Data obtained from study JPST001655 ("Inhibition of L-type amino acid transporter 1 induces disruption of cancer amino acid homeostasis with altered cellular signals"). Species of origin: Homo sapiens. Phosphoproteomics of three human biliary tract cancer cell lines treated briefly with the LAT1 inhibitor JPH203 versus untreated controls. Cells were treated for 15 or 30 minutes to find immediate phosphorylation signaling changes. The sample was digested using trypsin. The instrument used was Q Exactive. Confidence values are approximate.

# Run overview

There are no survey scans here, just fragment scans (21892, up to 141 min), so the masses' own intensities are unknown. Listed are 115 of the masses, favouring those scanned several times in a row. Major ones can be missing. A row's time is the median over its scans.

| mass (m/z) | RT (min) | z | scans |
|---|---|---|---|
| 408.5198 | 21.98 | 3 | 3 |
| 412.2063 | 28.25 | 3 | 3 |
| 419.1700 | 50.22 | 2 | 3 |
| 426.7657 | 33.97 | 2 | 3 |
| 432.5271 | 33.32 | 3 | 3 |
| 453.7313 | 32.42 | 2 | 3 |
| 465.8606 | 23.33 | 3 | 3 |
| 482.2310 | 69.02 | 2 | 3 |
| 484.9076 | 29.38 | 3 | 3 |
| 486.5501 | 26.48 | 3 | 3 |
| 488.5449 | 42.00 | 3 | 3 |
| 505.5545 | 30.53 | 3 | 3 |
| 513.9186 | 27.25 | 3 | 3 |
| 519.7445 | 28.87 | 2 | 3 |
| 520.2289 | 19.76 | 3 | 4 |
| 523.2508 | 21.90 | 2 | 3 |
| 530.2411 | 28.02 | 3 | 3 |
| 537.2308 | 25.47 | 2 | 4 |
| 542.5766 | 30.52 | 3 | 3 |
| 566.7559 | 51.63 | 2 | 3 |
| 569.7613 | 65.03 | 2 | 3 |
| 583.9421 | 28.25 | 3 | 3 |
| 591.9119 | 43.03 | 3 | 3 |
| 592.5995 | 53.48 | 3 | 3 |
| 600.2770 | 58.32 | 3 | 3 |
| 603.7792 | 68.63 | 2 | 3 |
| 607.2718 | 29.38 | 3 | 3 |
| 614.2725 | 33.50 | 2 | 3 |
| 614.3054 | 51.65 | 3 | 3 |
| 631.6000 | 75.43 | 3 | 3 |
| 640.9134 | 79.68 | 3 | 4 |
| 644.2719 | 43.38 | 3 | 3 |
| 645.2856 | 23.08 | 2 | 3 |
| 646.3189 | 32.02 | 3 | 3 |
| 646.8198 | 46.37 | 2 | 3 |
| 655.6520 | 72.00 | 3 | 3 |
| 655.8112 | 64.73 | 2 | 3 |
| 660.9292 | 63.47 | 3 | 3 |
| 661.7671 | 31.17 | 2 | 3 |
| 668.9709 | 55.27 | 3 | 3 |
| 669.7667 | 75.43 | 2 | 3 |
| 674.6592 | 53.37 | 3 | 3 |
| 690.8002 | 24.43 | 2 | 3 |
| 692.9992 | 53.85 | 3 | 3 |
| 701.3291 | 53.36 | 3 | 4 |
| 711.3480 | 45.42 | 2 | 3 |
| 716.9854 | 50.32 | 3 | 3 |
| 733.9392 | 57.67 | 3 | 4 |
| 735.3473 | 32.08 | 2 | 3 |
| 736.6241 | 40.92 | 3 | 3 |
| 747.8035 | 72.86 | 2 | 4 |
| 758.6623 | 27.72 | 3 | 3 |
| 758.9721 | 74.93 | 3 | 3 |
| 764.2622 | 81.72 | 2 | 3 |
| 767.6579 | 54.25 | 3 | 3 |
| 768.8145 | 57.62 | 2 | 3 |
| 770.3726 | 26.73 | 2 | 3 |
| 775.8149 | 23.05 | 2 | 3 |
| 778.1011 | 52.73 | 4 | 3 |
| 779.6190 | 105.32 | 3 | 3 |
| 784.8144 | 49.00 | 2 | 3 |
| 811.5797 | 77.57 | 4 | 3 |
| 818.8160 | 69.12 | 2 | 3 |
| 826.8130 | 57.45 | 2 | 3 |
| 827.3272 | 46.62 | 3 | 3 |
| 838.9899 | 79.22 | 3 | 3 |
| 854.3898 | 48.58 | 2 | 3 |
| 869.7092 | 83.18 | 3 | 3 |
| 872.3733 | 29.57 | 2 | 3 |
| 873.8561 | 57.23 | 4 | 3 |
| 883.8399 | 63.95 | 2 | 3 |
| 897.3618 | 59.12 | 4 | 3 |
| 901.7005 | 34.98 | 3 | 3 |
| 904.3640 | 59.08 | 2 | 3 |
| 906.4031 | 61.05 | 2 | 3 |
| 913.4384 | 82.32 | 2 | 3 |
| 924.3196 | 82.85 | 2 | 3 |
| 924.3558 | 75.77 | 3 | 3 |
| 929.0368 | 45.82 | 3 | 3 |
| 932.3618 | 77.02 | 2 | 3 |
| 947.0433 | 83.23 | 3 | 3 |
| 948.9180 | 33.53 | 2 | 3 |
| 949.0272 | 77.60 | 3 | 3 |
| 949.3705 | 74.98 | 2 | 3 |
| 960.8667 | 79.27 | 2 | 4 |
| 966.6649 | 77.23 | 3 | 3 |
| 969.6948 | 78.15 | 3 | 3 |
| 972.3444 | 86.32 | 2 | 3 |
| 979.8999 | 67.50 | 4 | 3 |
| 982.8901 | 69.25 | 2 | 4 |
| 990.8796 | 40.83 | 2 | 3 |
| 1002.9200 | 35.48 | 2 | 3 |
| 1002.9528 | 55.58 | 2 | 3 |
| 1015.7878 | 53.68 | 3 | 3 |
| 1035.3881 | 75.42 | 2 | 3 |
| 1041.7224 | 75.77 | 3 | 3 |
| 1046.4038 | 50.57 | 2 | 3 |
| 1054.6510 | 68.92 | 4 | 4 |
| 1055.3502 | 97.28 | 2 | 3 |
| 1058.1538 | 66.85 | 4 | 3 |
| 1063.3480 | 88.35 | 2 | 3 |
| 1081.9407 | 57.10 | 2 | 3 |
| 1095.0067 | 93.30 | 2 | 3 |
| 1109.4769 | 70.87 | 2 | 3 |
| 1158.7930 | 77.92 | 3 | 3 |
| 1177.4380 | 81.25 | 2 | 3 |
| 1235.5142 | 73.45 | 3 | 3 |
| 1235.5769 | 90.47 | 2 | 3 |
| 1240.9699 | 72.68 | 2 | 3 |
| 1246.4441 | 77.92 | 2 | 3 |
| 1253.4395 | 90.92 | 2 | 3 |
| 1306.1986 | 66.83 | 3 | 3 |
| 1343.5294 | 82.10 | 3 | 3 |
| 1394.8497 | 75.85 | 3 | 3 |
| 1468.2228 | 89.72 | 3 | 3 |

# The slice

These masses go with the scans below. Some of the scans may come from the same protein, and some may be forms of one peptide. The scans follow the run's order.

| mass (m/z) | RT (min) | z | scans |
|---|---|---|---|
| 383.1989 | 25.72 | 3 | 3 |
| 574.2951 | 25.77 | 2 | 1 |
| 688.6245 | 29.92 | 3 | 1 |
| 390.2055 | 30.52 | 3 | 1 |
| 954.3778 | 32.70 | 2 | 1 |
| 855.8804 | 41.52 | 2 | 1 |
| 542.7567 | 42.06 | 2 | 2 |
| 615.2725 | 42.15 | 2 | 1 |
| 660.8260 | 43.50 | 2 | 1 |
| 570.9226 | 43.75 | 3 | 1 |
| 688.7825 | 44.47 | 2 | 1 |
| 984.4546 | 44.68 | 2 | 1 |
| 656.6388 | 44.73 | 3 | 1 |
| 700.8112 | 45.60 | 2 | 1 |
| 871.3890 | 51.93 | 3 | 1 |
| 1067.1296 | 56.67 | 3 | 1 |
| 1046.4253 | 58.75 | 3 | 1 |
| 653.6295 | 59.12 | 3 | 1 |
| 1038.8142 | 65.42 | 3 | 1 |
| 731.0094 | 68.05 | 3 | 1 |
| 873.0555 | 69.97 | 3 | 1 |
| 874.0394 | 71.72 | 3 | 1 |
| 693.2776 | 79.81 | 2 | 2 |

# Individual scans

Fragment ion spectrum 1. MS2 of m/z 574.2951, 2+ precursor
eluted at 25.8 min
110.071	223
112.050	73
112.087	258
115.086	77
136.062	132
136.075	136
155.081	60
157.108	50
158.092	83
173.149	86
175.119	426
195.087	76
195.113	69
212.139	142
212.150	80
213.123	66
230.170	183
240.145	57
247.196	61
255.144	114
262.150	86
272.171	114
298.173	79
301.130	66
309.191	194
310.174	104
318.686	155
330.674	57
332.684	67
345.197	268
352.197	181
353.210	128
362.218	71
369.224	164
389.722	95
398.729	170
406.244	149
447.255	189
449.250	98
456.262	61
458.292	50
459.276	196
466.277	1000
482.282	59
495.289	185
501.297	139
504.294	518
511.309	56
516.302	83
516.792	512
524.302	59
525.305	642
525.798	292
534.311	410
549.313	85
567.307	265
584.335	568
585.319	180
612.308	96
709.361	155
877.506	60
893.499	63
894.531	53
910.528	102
Best candidate: [TMT6plex]-DRT[Phospho]PPPR - secure, 99%
Marked peaks: 466.277 is y4, 525.305 is precursor-H3PO4++, 584.335 is b3-H3PO4, 175.119 is y1, 345.197 is b1, 112.087 is immonium R-NH3, 230.170 is tag ion, 352.197 is y3-NH3, 369.224 is y3, 501.297 is b2, 353.210 is y6-H3PO4++, 255.144 is y2-NH3, 272.171 is y2, 449.250 is y4-NH3, 389.722 is b5-H3PO4++, 549.313 is y5-H3PO4, 158.092 is y1-NH3, 157.108 is y1-H2O

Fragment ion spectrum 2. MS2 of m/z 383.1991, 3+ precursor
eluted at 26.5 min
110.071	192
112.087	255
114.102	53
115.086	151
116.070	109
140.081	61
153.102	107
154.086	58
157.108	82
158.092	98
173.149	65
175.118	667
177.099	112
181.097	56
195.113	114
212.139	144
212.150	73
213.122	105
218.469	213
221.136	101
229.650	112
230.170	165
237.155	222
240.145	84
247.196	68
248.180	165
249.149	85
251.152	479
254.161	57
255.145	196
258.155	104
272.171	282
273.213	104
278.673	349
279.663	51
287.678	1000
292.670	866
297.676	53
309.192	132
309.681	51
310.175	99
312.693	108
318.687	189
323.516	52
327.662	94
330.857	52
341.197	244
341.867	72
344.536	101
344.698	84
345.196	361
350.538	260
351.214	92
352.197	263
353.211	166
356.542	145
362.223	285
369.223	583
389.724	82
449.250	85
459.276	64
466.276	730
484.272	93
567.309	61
Same neutral mass as scan 1, in a different charge state. Shared peaks include scan 1's b1, y1, y2, y3 and y4.
Best candidate: [TMT6plex]-DRT[Phospho]PPPR - secure, 99%
Marked peaks: 292.670 is b3-H3PO4++, 466.276 is y4, 175.118 is y1, 369.223 is y3, 251.152 is b2++, 345.196 is b1, 272.171 is y2, 352.197 is y3-NH3, 350.538 is precursor-H3PO4+++, 112.087 is immonium R-NH3, 341.197 is b4-H3PO4++, 255.145 is y2-NH3, 353.211 is y6-H3PO4++, 230.170 is tag ion, 195.113 is internal PP, 158.092 is y1-NH3, 484.272 is b2-NH3, 351.214 is y3-H2O, 449.250 is y4-NH3, 157.108 is y1-H2O, 389.724 is b5-H3PO4++, 254.161 is y2-H2O

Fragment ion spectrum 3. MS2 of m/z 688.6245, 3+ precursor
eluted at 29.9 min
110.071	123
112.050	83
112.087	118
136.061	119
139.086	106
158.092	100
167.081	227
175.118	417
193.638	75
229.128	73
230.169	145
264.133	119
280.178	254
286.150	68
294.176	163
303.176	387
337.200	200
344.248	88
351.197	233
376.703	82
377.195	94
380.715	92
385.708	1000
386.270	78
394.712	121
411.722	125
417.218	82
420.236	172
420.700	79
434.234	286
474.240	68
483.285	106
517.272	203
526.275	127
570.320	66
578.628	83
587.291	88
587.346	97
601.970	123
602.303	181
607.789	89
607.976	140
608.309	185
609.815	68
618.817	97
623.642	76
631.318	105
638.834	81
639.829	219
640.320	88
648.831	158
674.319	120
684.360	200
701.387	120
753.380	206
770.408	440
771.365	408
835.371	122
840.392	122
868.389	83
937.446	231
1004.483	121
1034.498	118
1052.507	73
Best candidate: [TMT6plex]-RNSNS[Phospho]PPS[Phospho]PSSM[Oxidation]NQR - favoured, 80%; [TMT6plex]-RNSNS[Phospho]PPSPS[Phospho]SM[Oxidation]NQR - outside chance, 10%; [TMT6plex]-RNSNS[Phospho]PPSPSS[Phospho]M[Oxidation]NQR - outside chance, 10%
The doubt is over which residue is modified.
Marked peaks (top candidate): 385.708 is b5-H3PO4++, 770.408 is b5-H3PO4, 175.118 is y1, 303.176 is y2, 434.234 is b6-H3PO4++, 351.197 is b4++, 684.360 is b4-NH3, 294.176 is b3++, 230.169 is tag ion, 835.371 is y7, 840.392 is a5, 701.387 is b4, 674.319 is y6-CH4SO, 112.087 is immonium R-NH3, 483.285 is b2-NH3, 158.092 is y1-NH3, 587.346 is b3, 587.291 is y5-CH4SO, 868.389 is b5, 417.218 is y3, 386.270 is b1, 193.638 is b1++, 286.150 is y2-NH3, 570.320 is b3-NH3

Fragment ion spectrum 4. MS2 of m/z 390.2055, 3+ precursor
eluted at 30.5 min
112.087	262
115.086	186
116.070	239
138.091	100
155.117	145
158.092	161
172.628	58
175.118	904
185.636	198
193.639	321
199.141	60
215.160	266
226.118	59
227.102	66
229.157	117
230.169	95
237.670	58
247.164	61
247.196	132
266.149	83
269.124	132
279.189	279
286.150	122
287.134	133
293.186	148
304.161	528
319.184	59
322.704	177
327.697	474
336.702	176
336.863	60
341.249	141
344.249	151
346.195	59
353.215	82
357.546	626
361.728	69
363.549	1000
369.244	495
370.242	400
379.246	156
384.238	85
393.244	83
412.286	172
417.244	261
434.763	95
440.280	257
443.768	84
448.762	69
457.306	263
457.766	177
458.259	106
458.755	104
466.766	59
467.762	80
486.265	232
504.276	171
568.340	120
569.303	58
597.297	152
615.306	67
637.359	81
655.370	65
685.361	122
Best candidate: [TMT6plex]-RAQS[Phospho]IER - secure, 99%
Marked peaks: 175.118 is y1, 357.546 is precursor-H3PO4+++, 304.161 is y2, 327.697 is b4-H3PO4++, 193.639 is b1++, 457.306 is b2, 112.087 is immonium R-NH3, 417.244 is y3, 440.280 is b2-NH3, 486.265 is y4-H3PO4, 158.092 is y1-NH3, 293.186 is b3++, 287.134 is y2-NH3, 685.361 is y6-H3PO4, 286.150 is y2-H2O, 568.340 is b3-NH3, 229.157 is b2++, 230.169 is tag ion, 384.238 is b5-H3PO4++, 448.762 is b6-H3PO4++

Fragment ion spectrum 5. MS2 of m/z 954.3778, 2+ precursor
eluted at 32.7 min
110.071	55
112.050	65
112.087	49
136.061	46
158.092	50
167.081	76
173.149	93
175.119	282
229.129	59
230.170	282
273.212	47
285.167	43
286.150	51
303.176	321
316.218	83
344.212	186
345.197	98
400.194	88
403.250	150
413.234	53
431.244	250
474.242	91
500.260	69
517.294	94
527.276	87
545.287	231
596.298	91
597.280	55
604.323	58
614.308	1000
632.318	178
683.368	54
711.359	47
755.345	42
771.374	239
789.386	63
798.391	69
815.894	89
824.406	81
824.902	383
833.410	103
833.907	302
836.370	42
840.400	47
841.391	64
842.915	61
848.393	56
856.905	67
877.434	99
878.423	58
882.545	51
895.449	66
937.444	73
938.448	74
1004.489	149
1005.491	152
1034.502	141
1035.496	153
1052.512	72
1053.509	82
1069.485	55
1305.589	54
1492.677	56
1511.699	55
Best candidate: [TMT6plex]-NSNSPPS[Phospho]PS[Phospho]SM[Oxidation]NQR - uncertain, 50%; [TMT6plex]-NSNSPPS[Phospho]PSS[Phospho]M[Oxidation]NQR - uncertain, 40%; [TMT6plex]-NSNSPPSPS[Phospho]S[Phospho]M[Oxidation]NQR - outside chance, 10%
The doubt is over which residue is modified.
Marked peaks (top candidate): 614.308 is b4-H2O, 303.176 is y2, 175.119 is y1, 230.170 is tag ion, 431.244 is b2, 545.287 is b3, 344.212 is b1, 632.318 is b4, 403.250 is a2, 517.294 is a3, 400.194 is y3-NH3, 527.276 is b3-H2O, 316.218 is a1, 895.449 is b7-H3PO4, 604.323 is a4, 413.234 is b2-H2O, 286.150 is y2-NH3, 158.092 is y1-NH3, 112.087 is immonium R-NH3, 711.359 is b5-H2O, 285.167 is y2-H2O

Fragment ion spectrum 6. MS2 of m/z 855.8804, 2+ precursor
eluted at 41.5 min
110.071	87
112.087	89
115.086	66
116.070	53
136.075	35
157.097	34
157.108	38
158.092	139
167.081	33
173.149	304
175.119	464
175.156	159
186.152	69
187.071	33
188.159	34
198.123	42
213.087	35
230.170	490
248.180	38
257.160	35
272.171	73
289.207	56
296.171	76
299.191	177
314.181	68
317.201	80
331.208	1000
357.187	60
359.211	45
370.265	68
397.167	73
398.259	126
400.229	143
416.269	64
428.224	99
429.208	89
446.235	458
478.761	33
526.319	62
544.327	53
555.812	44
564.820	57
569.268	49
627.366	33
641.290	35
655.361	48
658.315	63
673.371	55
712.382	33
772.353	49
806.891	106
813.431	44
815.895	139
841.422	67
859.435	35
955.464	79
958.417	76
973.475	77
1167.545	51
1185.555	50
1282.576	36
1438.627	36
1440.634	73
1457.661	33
Best candidate: [TMT6plex]-S[Phospho]VQEGENPDDGVR - secure, 99%
Marked peaks: 331.208 is y3, 230.170 is tag ion, 175.119 is y1, 446.235 is y4, 158.092 is y1-NH3, 398.259 is b2-H3PO4, 806.891 is precursor-H3PO4++, 428.224 is y4-H2O, 429.208 is y4-NH3, 112.087 is immonium R-NH3, 955.464 is b7-H3PO4, 958.417 is y9, 397.167 is b1, 314.181 is y3-NH3, 841.422 is b6-H3PO4, 658.315 is y6, 526.319 is b3-H3PO4, 1167.545 is b9-H3PO4, 772.353 is y7, 655.361 is b4-H3PO4, 157.108 is y1-H2O, 1282.576 is b10-H3PO4, 257.160 is y2-NH3, 641.290 is y6-NH3, 213.087 is internal PD, 157.097 is internal GV, 187.071 is internal EG, 712.382 is b5-H3PO4

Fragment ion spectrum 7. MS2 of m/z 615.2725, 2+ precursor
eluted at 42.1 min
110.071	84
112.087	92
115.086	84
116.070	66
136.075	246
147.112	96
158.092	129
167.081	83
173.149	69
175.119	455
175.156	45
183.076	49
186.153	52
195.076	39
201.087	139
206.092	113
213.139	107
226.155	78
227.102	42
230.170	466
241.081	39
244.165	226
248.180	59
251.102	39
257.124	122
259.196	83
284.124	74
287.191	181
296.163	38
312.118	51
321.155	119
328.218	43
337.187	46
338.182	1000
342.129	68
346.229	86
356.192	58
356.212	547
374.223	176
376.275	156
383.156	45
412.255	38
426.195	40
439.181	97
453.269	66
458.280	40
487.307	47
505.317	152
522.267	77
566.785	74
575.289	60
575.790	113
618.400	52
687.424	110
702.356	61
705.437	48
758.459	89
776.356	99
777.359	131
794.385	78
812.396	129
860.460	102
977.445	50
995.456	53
Best candidate: [TMT6plex]-GS[Phospho]PPEDYR - secure, 99%
Marked peaks: 338.182 is y2, 356.212 is b2-H3PO4, 230.170 is tag ion, 175.119 is y1, 136.075 is immonium Y, 287.191 is b1, 158.092 is y1-NH3, 321.155 is y2-NH3, 776.356 is y6, 439.181 is internal PPED, 112.087 is immonium R-NH3, 259.196 is a1, 794.385 is b6-H3PO4, 342.129 is internal PED, 453.269 is b3-H3PO4, 227.102 is internal PE, 426.195 is a2

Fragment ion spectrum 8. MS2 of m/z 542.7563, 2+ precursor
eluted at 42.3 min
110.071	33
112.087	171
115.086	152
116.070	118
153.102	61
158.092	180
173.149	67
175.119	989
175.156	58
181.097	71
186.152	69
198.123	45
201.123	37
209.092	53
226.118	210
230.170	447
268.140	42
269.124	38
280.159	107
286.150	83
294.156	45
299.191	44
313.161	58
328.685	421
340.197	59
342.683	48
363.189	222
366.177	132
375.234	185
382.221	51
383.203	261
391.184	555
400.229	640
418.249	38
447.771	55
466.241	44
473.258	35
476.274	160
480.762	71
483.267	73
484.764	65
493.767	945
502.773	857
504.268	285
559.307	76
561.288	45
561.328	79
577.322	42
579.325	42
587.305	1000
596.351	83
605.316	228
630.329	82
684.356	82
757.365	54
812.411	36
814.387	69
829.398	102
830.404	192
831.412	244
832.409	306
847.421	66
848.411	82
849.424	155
Best candidate: unknown

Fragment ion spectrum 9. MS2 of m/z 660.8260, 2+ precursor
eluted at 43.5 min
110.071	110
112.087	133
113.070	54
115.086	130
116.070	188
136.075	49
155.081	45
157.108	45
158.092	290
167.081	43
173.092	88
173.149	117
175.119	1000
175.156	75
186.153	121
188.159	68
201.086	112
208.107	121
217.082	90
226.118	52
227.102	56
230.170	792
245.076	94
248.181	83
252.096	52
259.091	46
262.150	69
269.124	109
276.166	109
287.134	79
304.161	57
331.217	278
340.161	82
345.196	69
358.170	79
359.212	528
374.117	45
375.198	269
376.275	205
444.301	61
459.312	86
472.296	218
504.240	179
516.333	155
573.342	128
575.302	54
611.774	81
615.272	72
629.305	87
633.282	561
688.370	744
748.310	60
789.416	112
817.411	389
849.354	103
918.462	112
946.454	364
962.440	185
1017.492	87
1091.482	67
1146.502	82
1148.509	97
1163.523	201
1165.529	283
Best candidate: [TMT6plex]-ELTDEEAER - secure, 99%
Marked peaks: 175.119 is y1, 230.170 is tag ion, 688.370 is b4, 633.282 is y5, 359.212 is b1, 817.411 is b5, 946.454 is b6, 158.092 is y1-NH3, 331.217 is a1, 375.198 is y3, 472.296 is b2, 962.440 is y8, 504.240 is y4, 112.087 is immonium R-NH3, 573.342 is b3, 918.462 is a6, 789.416 is a5, 201.086 is internal EA, 849.354 is y7, 245.076 is internal DE, 217.082 is internal TD, 173.092 is internal EA-CO, 1017.492 is b7, 287.134 is y2-NH3, 358.170 is y3-NH3, 615.272 is y5-H2O, 444.301 is a2, 748.310 is y6, 304.161 is y2, 259.091 is internal EE, 374.117 is internal DEE, 157.108 is y1-H2O

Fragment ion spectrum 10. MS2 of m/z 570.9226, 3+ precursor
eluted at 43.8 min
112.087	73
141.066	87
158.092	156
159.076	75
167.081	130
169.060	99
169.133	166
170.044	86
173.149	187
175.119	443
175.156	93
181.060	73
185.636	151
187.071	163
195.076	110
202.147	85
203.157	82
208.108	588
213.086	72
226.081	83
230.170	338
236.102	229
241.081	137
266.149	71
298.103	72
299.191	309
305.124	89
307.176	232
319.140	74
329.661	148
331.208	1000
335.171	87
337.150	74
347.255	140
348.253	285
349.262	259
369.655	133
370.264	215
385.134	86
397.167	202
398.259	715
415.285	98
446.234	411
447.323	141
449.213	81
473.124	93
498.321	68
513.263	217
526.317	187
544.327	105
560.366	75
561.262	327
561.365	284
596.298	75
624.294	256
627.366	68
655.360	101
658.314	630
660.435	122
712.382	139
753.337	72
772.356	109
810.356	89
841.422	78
The same neutral mass as scan 6, at another charge, but 2 min later. Shared peaks include scan 6's b1, y1, y3, y4, y6 and y7.
Best candidate: [TMT6plex]-S[Phospho]VQEGENPDDGVR - secure, 99%
Marked peaks: 331.208 is y3, 398.259 is b2-H3PO4, 658.314 is y6, 175.119 is y1, 446.234 is y4, 230.170 is tag ion, 561.262 is y5, 624.294 is b3, 397.167 is b1, 526.317 is b3-H3PO4, 187.071 is internal EG, 158.092 is y1-NH3, 329.661 is y6++, 712.382 is b5-H3PO4, 772.356 is y7, 655.360 is b4-H3PO4, 169.060 is internal EG-H2O, 810.356 is b5, 385.134 is internal PDDG, 841.422 is b6-H3PO4, 596.298 is a3, 159.076 is internal EG-CO, 112.087 is immonium R-NH3, 213.086 is internal PD, 753.337 is b4

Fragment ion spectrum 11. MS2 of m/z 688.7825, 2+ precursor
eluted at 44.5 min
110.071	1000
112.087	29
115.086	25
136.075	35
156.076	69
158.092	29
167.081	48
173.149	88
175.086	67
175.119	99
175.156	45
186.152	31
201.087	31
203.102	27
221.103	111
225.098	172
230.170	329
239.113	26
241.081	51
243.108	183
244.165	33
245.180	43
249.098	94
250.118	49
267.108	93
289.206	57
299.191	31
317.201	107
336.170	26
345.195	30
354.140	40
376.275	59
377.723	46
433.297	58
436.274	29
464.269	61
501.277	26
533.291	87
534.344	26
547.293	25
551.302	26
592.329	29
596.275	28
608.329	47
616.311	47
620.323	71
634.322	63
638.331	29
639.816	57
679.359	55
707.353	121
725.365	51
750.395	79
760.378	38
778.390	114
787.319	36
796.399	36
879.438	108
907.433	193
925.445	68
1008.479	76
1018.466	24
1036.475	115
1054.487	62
Best candidate: [TMT6plex]-SFSSSAEEHS[Phospho] - uncertain, 55%; [TMT6plex]-SFSSS[Phospho]AEEHS - uncertain, 40%; [TMT6plex]-SFSS[Phospho]SAEEHS - outside chance, 5%
The doubt is over which residue is modified.
Marked peaks (top candidate): 110.071 is immonium H, 230.170 is tag ion, 907.433 is b7-H2O, 225.098 is y2-H3PO4, 707.353 is b5-H2O, 1036.475 is b8-H2O, 778.390 is b6-H2O, 317.201 is b1, 249.098 is internal EH-H2O, 267.108 is internal EH, 533.291 is b3-H2O, 620.323 is b4-H2O, 925.445 is b7, 1054.487 is b8, 464.269 is b2, 289.206 is a1, 725.365 is b5, 354.140 is y3-H3PO4, 796.399 is b6, 201.087 is internal AE, 436.274 is a2, 638.331 is b4, 596.275 is b9++, 239.113 is internal EH-CO, 551.302 is b3

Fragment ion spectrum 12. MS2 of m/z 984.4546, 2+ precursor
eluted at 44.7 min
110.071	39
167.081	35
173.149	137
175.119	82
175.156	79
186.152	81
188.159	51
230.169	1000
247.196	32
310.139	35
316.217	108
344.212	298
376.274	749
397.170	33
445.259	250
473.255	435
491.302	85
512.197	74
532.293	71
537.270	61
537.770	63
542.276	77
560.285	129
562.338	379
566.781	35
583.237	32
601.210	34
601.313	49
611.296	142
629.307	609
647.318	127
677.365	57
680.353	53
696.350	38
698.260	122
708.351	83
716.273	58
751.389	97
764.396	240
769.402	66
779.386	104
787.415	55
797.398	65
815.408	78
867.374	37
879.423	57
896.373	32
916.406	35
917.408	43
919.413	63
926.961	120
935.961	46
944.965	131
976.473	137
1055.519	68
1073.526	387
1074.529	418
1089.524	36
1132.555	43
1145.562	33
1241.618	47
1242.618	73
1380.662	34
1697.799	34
Best candidate: [TMT6plex]-NESS[Phospho]PAPPDSDADK[TMT6plex] - secure, 99%
Marked peaks: 230.169 is tag ion, 376.274 is y1, 629.307 is b4-H3PO4, 473.255 is b2, 1074.529 is y8 13C, 1073.526 is y8, 562.338 is y3, 344.212 is b1, 445.259 is a2, 764.396 is y5, 976.473 is y7, 560.285 is b3, 316.217 is a1, 491.302 is y2, 542.276 is b3-H2O, 512.197 is internal PPDSD, 532.293 is a3, 1055.519 is y8-H2O, 797.398 is b6-H3PO4, 537.770 is y8++ 13C, 537.270 is y8++, 879.423 is y6, 677.365 is y4, 1241.618 is y10, 310.139 is internal PPD, 601.210 is internal PDSDAD, 397.170 is internal PPDS, 583.237 is internal PPDSDA

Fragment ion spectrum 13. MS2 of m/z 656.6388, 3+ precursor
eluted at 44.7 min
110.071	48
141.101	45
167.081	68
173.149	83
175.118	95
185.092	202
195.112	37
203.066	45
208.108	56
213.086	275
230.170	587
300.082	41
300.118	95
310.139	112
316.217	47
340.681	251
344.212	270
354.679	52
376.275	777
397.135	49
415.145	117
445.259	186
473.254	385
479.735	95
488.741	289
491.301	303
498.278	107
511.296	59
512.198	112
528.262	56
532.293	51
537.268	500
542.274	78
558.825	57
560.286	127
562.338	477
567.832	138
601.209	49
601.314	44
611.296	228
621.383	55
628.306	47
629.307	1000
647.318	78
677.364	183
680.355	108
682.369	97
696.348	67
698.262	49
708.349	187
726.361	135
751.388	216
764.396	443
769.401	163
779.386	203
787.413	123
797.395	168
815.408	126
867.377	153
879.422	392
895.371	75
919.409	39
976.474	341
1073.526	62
Same neutral mass as scan 12, at another charge and at about the same time. The peaks in common include that scan's y2, y3, y4, y5, y6, y7, y8 and y8++.
Best candidate: [TMT6plex]-NESS[Phospho]PAPPDSDADK[TMT6plex] - secure, 98%
Marked peaks: 629.307 is b4-H3PO4, 376.275 is y1, 230.170 is tag ion, 537.268 is y8++, 562.338 is y3, 764.396 is y5, 879.422 is y6, 473.254 is b2, 976.474 is y7, 491.301 is y2, 488.741 is y7++, 213.086 is internal PD, 344.212 is b1, 185.092 is internal PD-CO, 445.259 is a2, 677.364 is y4, 797.395 is b6-H3PO4, 867.377 is a6, 726.361 is b5-H3PO4, 560.286 is b3, 415.145 is internal PDSD, 512.198 is internal PPDSD, 310.139 is internal PPD, 479.735 is y7-H2O++, 300.118 is internal PDS, 542.274 is b3-H2O, 895.371 is b6, 1073.526 is y8, 528.262 is y8-H2O++, 532.293 is a3, 601.209 is internal PDSDAD, 316.217 is a1, 203.066 is internal DS, 195.112 is internal PP

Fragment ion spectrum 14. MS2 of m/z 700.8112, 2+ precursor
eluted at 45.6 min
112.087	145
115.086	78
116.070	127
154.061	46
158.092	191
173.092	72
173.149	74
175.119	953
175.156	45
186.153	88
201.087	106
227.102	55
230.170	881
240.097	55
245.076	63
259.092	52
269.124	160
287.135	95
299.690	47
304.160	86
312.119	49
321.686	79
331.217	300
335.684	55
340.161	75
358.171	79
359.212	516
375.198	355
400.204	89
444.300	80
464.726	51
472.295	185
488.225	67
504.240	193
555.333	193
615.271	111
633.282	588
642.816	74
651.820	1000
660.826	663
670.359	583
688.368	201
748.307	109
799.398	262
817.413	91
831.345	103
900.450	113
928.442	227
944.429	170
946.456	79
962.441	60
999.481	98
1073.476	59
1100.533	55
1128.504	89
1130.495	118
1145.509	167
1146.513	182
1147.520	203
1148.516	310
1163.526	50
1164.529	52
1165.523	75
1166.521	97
Compared with scan 9, the neutral mass is about 79.97 Da heavier. Recurring here: scan 9's b1, b2, y1, y2, y3, y4, y5 and y6.
Best candidate: [TMT6plex]-ELT[Phospho]DEEAER - secure, 99%
Marked peaks: 651.820 is precursor-H3PO4++, 175.119 is y1, 230.170 is tag ion, 633.282 is y5, 670.359 is b4-H3PO4, 359.212 is b1, 375.198 is y3, 331.217 is a1, 799.398 is b5-H3PO4, 928.442 is b6-H3PO4, 555.333 is b3-H3PO4, 504.240 is y4, 158.092 is y1-NH3, 472.295 is b2, 944.429 is y8-H3PO4, 112.087 is immonium R-NH3, 615.271 is y5-H2O, 748.307 is y6, 201.087 is internal EA, 831.345 is y7-H3PO4, 999.481 is b7-H3PO4, 287.135 is y2-NH3, 304.160 is y2, 444.300 is a2, 358.171 is y3-NH3, 173.092 is internal EA-CO, 245.076 is internal DE, 259.092 is internal EE

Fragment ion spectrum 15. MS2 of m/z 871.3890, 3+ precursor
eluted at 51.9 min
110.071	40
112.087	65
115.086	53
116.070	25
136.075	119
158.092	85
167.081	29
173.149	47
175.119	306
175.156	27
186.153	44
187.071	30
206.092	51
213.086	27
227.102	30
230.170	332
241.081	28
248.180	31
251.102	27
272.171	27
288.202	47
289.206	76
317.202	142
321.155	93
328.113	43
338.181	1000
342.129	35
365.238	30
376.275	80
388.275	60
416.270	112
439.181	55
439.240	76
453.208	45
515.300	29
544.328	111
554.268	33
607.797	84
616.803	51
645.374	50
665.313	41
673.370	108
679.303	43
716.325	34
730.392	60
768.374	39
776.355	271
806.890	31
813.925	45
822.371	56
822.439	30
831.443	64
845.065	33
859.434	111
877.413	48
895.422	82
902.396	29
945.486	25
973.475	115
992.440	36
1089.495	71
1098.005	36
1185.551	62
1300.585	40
Relative to scan 7, this peptide measures about 1382.61 Da heavier. Shared peaks include scan 7's y1, y2 and y6.
Best candidate: [TMT6plex]-SVQEGENPDDGVRGS[Phospho]PPEDYR - secure, 99%
Marked peaks: 338.181 is y2, 230.170 is tag ion, 175.119 is y1, 776.355 is y6, 317.202 is b1, 136.075 is immonium Y, 973.475 is b7, 416.270 is b2, 859.434 is b6, 544.328 is b3, 673.370 is b4, 321.155 is y2-NH3, 158.092 is y1-NH3, 607.797 is y11-H3PO4++, 289.206 is a1, 112.087 is immonium R-NH3, 831.443 is a6, 1185.551 is b9, 730.392 is b5, 388.275 is a2, 439.181 is internal PPED, 645.374 is a4, 453.208 is y3, 679.303 is y5, 328.113 is internal PDD, 665.313 is y12-H3PO4++, 1300.585 is b10, 342.129 is internal PED, 806.890 is b13++, 187.071 is internal EG, 227.102 is internal PE, 902.396 is y8-H3PO4, 213.086 is internal PD, 945.486 is a7

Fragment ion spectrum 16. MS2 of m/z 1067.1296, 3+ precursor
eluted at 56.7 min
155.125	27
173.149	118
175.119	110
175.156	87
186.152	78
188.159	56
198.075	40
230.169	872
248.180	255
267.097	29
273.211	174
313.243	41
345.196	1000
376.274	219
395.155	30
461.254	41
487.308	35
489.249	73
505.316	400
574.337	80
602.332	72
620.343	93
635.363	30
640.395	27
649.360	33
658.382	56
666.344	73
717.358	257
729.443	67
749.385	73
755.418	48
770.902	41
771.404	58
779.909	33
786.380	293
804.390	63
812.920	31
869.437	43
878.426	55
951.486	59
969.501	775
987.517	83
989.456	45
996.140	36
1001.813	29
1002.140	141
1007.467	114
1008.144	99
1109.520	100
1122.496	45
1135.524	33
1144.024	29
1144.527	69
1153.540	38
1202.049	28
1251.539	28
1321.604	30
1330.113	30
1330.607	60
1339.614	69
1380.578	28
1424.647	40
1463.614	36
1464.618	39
Best candidate: [TMT6plex]-N[Deamidated]GS[Phospho]LDSPGK[TMT6plex]QDT[Phospho]EEDEEEDEK[TMT6plex] - probable, 90%
Marked peaks: 345.196 is b1, 230.169 is tag ion, 505.316 is y2, 786.380 is b6-H3PO4, 376.274 is y1, 1007.467 is y6, 1109.520 is y15-H3PO4++, 620.343 is y3, 749.385 is y4, 602.332 is y3-H2O, 771.404 is b11-H3PO4++ 13C, 878.426 is y5, 755.418 is internal PGK[TMT6plex]QD, 989.456 is y6-H2O, 1122.496 is y7, 770.902 is b11-H3PO4++, 1464.618 is y10-H3PO4 13C, 1463.614 is y10-H3PO4, 487.308 is y2-H2O, 649.360 is b9-H3PO4++, 1380.578 is y9, 1251.539 is y8, 640.395 is internal PGK[TMT6plex]Q

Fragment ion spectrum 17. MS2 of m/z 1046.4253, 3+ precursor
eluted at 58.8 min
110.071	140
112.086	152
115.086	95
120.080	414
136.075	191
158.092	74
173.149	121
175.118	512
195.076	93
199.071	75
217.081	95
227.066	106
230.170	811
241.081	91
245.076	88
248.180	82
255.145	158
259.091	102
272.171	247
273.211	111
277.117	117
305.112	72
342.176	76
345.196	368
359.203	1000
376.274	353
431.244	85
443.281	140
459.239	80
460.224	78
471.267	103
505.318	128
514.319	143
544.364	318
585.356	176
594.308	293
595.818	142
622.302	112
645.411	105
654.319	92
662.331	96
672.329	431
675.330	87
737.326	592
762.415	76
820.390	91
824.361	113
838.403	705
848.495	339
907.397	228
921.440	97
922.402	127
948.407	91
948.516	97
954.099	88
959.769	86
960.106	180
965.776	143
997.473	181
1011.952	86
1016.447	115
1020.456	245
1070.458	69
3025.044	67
Best candidate: [TMT6plex]-DNYDSM[Oxidation]Y[Phospho]TASENDRLTPS[Phospho]PTDSPR - outside chance, 30%; [TMT6plex]-DNYDSM[Oxidation]YTASENDRLT[Phospho]PS[Phospho]PTDSPR - outside chance, 20%; [TMT6plex]-DNYDSM[Oxidation]YT[Phospho]ASENDRLTPS[Phospho]PTDSPR - outside chance, 15%; [TMT6plex]-DNYDSM[Oxidation]YTAS[Phospho]ENDRLTPS[Phospho]PTDSPR - outside chance, 15%
The doubt is over which residue is modified.
Marked peaks (top candidate): 359.203 is y3, 230.170 is tag ion, 838.403 is y8-H3PO4, 737.326 is b4, 175.118 is y1, 672.329 is y6, 345.196 is b1, 594.308 is a3, 272.171 is y2, 907.397 is b6-CH4SO, 136.075 is immonium Y, 255.145 is y2-NH3, 112.086 is immonium R-NH3, 824.361 is b5, 622.302 is b3, 662.331 is y12-H3PO4++, 217.081 is internal SE, 654.319 is y6-H2O, 431.244 is a2, 459.239 is b2, 342.176 is y3-NH3, 199.071 is internal SE-H2O, 158.092 is y1-NH3

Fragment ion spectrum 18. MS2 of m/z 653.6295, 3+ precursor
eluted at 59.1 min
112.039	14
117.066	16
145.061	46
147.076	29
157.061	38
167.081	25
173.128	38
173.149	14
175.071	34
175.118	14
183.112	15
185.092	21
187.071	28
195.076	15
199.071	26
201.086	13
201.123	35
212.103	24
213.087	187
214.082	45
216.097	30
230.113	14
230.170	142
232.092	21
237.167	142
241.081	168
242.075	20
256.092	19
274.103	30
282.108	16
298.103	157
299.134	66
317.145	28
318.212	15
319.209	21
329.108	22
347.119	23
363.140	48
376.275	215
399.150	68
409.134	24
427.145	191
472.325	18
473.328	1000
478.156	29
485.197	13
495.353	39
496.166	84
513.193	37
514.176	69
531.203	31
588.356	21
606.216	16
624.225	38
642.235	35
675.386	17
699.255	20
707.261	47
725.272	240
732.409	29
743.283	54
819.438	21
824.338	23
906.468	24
Best candidate: [Acetyl]-S[Phospho]EGESQTVLSSGSDPK[TMT6plex] - secure, 99%
Marked peaks: 473.328 is y2, 376.275 is y1, 427.145 is b4-H3PO4, 213.087 is internal DP, 241.081 is b2-H3PO4, 298.103 is b3-H3PO4, 237.167 is y2++, 230.170 is tag ion, 514.176 is b5-H3PO4, 299.134 is internal SQT-H2O, 743.283 is b7-H3PO4, 145.061 is internal SG, 214.082 is internal SSG-H2O, 157.061 is internal SS-H2O, 173.128 is internal TV-CO, 201.123 is internal TV, 642.235 is b6-H3PO4, 175.071 is internal SS, 216.097 is internal SQ, 274.103 is internal GES, 732.409 is y5, 147.076 is internal SS-CO, 317.145 is internal SQT, 187.071 is internal EG, 906.468 is y7, 212.103 is internal QT-H2O, 347.119 is internal SGSD, 232.092 is internal SSG, 185.092 is internal DP-CO, 588.356 is y3, 819.438 is y6, 256.092 is internal GES-H2O, 675.386 is y4, 117.066 is internal SG-CO, 183.112 is internal TV-H2O, 230.113 is internal QT

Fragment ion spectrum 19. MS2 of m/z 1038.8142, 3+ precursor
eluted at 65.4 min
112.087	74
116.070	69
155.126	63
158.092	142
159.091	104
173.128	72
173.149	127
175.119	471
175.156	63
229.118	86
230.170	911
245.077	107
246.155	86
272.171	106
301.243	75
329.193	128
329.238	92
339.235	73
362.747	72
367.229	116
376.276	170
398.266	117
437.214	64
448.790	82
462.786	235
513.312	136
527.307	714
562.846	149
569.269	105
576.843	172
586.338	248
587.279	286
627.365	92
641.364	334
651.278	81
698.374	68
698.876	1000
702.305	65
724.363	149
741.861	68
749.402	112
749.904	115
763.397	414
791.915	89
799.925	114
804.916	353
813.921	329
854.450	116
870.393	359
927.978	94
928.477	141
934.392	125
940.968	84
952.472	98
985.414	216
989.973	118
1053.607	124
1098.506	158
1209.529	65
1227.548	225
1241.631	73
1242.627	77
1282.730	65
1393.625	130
Best candidate: [TMT6plex]-HK[TMT6plex]AEEVEDETVELDVS[Phospho]DEEM[Oxidation]AR - secure, 98%
Marked peaks: 698.876 is b8++, 230.170 is tag ion, 527.307 is b5++, 175.119 is y1, 763.397 is b9++, 804.916 is b10-H2O++, 641.364 is b7++, 813.921 is b10++, 587.279 is y5-CH4SO, 462.786 is b4++, 576.843 is b6++, 158.092 is y1-NH3, 928.477 is b12++ 13C, 329.193 is y3-CH4SO, 934.392 is y8-H3PO4, 1053.607 is b5, 398.266 is b3++, 854.450 is b11-H2O++, 367.229 is b1, 245.077 is internal ED, 927.978 is b12++, 229.118 is internal EV, 246.155 is y2, 651.278 is y5, 112.087 is immonium R-NH3, 339.235 is a1, 362.747 is b2++, 702.305 is y6-CH4SO

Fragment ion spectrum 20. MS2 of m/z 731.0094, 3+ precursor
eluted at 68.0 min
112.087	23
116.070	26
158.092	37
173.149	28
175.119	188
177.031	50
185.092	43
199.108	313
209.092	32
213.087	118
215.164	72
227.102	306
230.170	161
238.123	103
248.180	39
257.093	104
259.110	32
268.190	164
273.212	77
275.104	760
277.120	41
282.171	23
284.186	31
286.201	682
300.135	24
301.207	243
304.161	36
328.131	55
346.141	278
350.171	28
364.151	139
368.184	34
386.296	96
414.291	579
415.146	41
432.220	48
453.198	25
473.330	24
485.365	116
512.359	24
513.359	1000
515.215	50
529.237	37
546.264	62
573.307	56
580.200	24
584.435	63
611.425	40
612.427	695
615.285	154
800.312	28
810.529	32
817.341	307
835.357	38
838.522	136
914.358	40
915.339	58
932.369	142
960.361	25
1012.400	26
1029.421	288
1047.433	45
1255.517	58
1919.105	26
Best candidate: [TMT6plex]-ALVVPEPEPDSDS[Phospho]NQER - probable, 95%
Marked peaks: 513.359 is b3, 612.427 is b4, 414.291 is b2, 199.108 is internal PE-CO, 817.341 is y7-H3PO4, 227.102 is internal PE, 1029.421 is y9-H3PO4, 301.207 is b1, 175.119 is y1, 230.170 is tag ion, 615.285 is y5-H3PO4, 932.369 is y8-H3PO4, 838.522 is b6, 213.087 is internal PD, 485.365 is a3, 386.296 is a2, 273.212 is a1, 584.435 is a4, 546.264 is y4, 1255.517 is y11-H3PO4, 515.215 is y9-H3PO4++, 432.220 is y3, 185.092 is internal PD-CO, 415.146 is internal PDSD, 529.237 is y4-NH3, 158.092 is y1-NH3, 304.161 is y2, 209.092 is internal PE-H2O, 810.529 is a6, 453.198 is internal PEPE, 112.087 is immonium R-NH3

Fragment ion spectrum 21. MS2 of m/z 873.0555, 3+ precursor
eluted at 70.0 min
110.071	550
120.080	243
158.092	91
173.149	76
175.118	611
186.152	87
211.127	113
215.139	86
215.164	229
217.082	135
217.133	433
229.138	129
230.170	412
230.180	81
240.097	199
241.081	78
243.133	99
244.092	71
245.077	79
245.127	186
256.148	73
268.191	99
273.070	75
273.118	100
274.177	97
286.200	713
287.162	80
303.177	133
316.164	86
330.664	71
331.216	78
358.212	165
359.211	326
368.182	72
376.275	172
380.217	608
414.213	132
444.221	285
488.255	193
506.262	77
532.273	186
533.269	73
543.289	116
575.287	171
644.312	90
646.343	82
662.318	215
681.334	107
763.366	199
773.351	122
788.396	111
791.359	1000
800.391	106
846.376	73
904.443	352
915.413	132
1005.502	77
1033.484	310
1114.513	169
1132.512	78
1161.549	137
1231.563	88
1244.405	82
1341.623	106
Best candidate: [TMT6plex]-EESSELEQPFAQDTS[Phospho]SVGPDR - uncertain, 40%; [TMT6plex]-EESSELEQPFAQDT[Phospho]SSVGPDR - outside chance, 30%; [TMT6plex]-EESSELEQPFAQDTSS[Phospho]VGPDR - outside chance, 25%
The doubt is over which residue is modified.
Marked peaks (top candidate): 791.359 is b5, 175.118 is y1, 217.133 is internal PF-CO, 230.170 is tag ion, 904.443 is b6, 359.211 is b1, 1033.484 is b7, 444.221 is y4, 120.080 is immonium F, 662.318 is b4, 763.366 is a5, 488.255 is b2, 245.127 is internal PF, 575.287 is b3, 1114.513 is y11-H3PO4, 1161.549 is b8, 217.082 is internal ES, 915.413 is y9-H3PO4, 773.351 is b5-H2O, 543.289 is y5, 800.391 is y8-H3PO4, 273.118 is y2-NH3, 243.133 is internal EL, 158.092 is y1-NH3, 644.312 is b4-H2O, 215.139 is internal EL-CO, 316.164 is internal PFA, 331.216 is a1, 244.092 is internal QD

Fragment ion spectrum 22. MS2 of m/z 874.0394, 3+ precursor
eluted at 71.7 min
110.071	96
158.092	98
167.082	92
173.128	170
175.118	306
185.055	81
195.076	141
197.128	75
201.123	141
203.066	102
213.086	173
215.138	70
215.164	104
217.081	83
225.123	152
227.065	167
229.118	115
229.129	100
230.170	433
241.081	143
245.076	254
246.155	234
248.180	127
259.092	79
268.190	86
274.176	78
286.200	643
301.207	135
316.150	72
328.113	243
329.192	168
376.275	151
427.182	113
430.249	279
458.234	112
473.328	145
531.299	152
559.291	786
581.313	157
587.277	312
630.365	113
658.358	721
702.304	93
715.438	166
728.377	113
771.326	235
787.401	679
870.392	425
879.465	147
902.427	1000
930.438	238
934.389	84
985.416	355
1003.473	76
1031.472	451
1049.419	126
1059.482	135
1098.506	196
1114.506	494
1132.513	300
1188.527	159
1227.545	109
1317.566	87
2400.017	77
Against scan 19, the neutral mass is about 494.32 Da lighter. The peaks in common include scan 19's y1 and y2. Shifted by that mass: that scan's b5 to 559.291 (b3 here).
Best candidate: [TMT6plex]-AEEVEDETVELDVS[Phospho]DEEM[Oxidation]AR - secure, 99%
Marked peaks: 902.427 is b6, 559.291 is b3, 658.358 is b4, 787.401 is b5, 1114.506 is b8-H2O, 1031.472 is b7, 230.170 is tag ion, 587.277 is y5-CH4SO, 175.118 is y1, 1132.513 is b8, 430.249 is b2, 245.076 is internal ED, 246.155 is y2, 173.128 is internal TV-CO, 329.192 is y3-CH4SO, 227.065 is internal ED-H2O, 531.299 is a3, 241.081 is internal EE-H2O, 201.123 is internal TV, 301.207 is b1, 1049.419 is y9-H3PO4, 229.118 is internal EV, 630.365 is a4, 458.234 is y4-CH4SO, 229.129 is y2-NH3, 158.092 is y1-NH3, 702.304 is y6-CH4SO, 934.389 is y8-H3PO4, 217.081 is internal ED-CO, 259.092 is internal EE, 1003.473 is a7

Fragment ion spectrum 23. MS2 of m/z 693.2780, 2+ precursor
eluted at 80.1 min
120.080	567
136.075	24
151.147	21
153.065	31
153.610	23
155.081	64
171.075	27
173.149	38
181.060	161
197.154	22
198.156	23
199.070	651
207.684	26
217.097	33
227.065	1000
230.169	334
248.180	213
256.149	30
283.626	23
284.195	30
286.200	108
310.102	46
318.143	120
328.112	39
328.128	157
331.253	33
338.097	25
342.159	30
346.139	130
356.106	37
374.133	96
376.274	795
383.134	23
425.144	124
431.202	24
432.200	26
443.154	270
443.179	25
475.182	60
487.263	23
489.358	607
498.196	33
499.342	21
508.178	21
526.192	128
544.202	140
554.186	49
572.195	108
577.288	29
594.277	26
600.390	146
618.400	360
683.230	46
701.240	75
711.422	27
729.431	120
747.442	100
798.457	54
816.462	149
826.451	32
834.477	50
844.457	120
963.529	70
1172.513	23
Best candidate: [Acetyl]-S[Phospho]DFS[Phospho]EELK[TMT6plex] - secure, 99%
Marked peaks: 227.065 is b2-H3PO4, 376.274 is y1, 489.358 is y2, 120.080 is immonium F, 618.400 is y3, 230.169 is tag ion, 816.462 is y5-H3PO4, 600.390 is y3-H2O, 729.431 is y4-H2O, 747.442 is y4, 374.133 is b3-H3PO4, 963.529 is y6-H3PO4

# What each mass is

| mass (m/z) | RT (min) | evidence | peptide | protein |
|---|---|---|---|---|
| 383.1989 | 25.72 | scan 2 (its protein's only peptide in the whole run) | [TMT6plex]-DRT[Phospho]PPPR | RPS26P11 (or a close relative) (rests on one peptide) |
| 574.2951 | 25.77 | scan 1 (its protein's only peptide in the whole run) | [TMT6plex]-DRT[Phospho]PPPR | RPS26P11 (or a close relative) (rests on one peptide) |
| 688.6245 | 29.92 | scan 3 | [TMT6plex]-RNSNS[Phospho]PPS[Phospho]PSSM[Oxidation]NQR (site uncertain) | IRF2BP2 |
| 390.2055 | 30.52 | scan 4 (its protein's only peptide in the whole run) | [TMT6plex]-RAQS[Phospho]IER | EI24 (rests on one peptide) |
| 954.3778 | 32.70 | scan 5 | [TMT6plex]-NSNSPPS[Phospho]PS[Phospho]SM[Oxidation]NQR (site uncertain) | IRF2BP2 |
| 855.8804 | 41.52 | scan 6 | [TMT6plex]-S[Phospho]VQEGENPDDGVR | RBM34 |
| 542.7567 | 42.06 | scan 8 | no label | - |
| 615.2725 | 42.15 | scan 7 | [TMT6plex]-GS[Phospho]PPEDYR | RBM34 |
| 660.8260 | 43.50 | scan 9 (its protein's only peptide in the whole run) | [TMT6plex]-ELTDEEAER | NUDC (rests on one peptide) |
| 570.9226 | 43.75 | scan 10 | [TMT6plex]-S[Phospho]VQEGENPDDGVR | RBM34 |
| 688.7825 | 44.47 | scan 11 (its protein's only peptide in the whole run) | [TMT6plex]-SFSSSAEEHS[Phospho] (site uncertain) | SGTB (rests on one peptide) |
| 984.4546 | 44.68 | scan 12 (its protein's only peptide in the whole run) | [TMT6plex]-NESS[Phospho]PAPPDSDADK[TMT6plex] | SMG8 (rests on one peptide) |
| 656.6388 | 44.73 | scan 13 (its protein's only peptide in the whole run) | [TMT6plex]-NESS[Phospho]PAPPDSDADK[TMT6plex] | SMG8 (rests on one peptide) |
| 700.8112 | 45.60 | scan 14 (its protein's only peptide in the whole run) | [TMT6plex]-ELT[Phospho]DEEAER | NUDC (rests on one peptide) |
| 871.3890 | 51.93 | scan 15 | [TMT6plex]-SVQEGENPDDGVRGS[Phospho]PPEDYR | RBM34 |
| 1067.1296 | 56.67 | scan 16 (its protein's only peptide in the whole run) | [TMT6plex]-N[Deamidated]GS[Phospho]LDSPGK[TMT6plex]QDT[Phospho]EEDEEEDEK[TMT6plex] | NUDC (rests on one peptide) |
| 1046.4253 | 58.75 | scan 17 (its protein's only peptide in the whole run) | [TMT6plex]-DNYDSM[Oxidation]Y[Phospho]TASENDRLTPS[Phospho]PTDSPR (site uncertain) | EOMES (rests on one peptide) |
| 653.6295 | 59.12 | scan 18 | [Acetyl]-S[Phospho]EGESQTVLSSGSDPK[TMT6plex] | NRBP1 |
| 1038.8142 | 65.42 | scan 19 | [TMT6plex]-HK[TMT6plex]AEEVEDETVELDVS[Phospho]DEEM[Oxidation]AR | MPHOSPH6 |
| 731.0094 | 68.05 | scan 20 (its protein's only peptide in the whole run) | [TMT6plex]-ALVVPEPEPDSDS[Phospho]NQER | RNF20 (rests on one peptide) |
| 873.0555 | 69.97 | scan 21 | [TMT6plex]-EESSELEQPFAQDTS[Phospho]SVGPDR (site uncertain) | SAFB (or a close relative) |
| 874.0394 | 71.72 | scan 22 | [TMT6plex]-AEEVEDETVELDVS[Phospho]DEEM[Oxidation]AR | MPHOSPH6 |
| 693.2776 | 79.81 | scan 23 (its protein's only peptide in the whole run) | [Acetyl]-S[Phospho]DFS[Phospho]EELK[TMT6plex] | TAF1A (rests on one peptide) |

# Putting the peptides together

- Scans 3 and 5: 2 peptides of Interferon regulatory factor 2-binding protein 2 (IRF2BP2, Q7Z5L9). These scans cover residues 453-467 of its 587 residues.
- Scans 6, 7, 10 and 15: 3 peptides of RNA-binding protein 34 (RBM34, P42696). These scans cover residues 14-34 of its 430 residues.
- Scans 9, 14 and 16: 2 peptides of Nuclear migration protein nudC (NUDC, Q9Y266). These scans cover residues 106-114 and 134-154 of its 331 residues.
- Scans 19 and 22: 2 peptides of M-phase phosphoprotein 6 (MPHOSPH6, Q99547). These scans cover residues 95-116 of its 160 residues.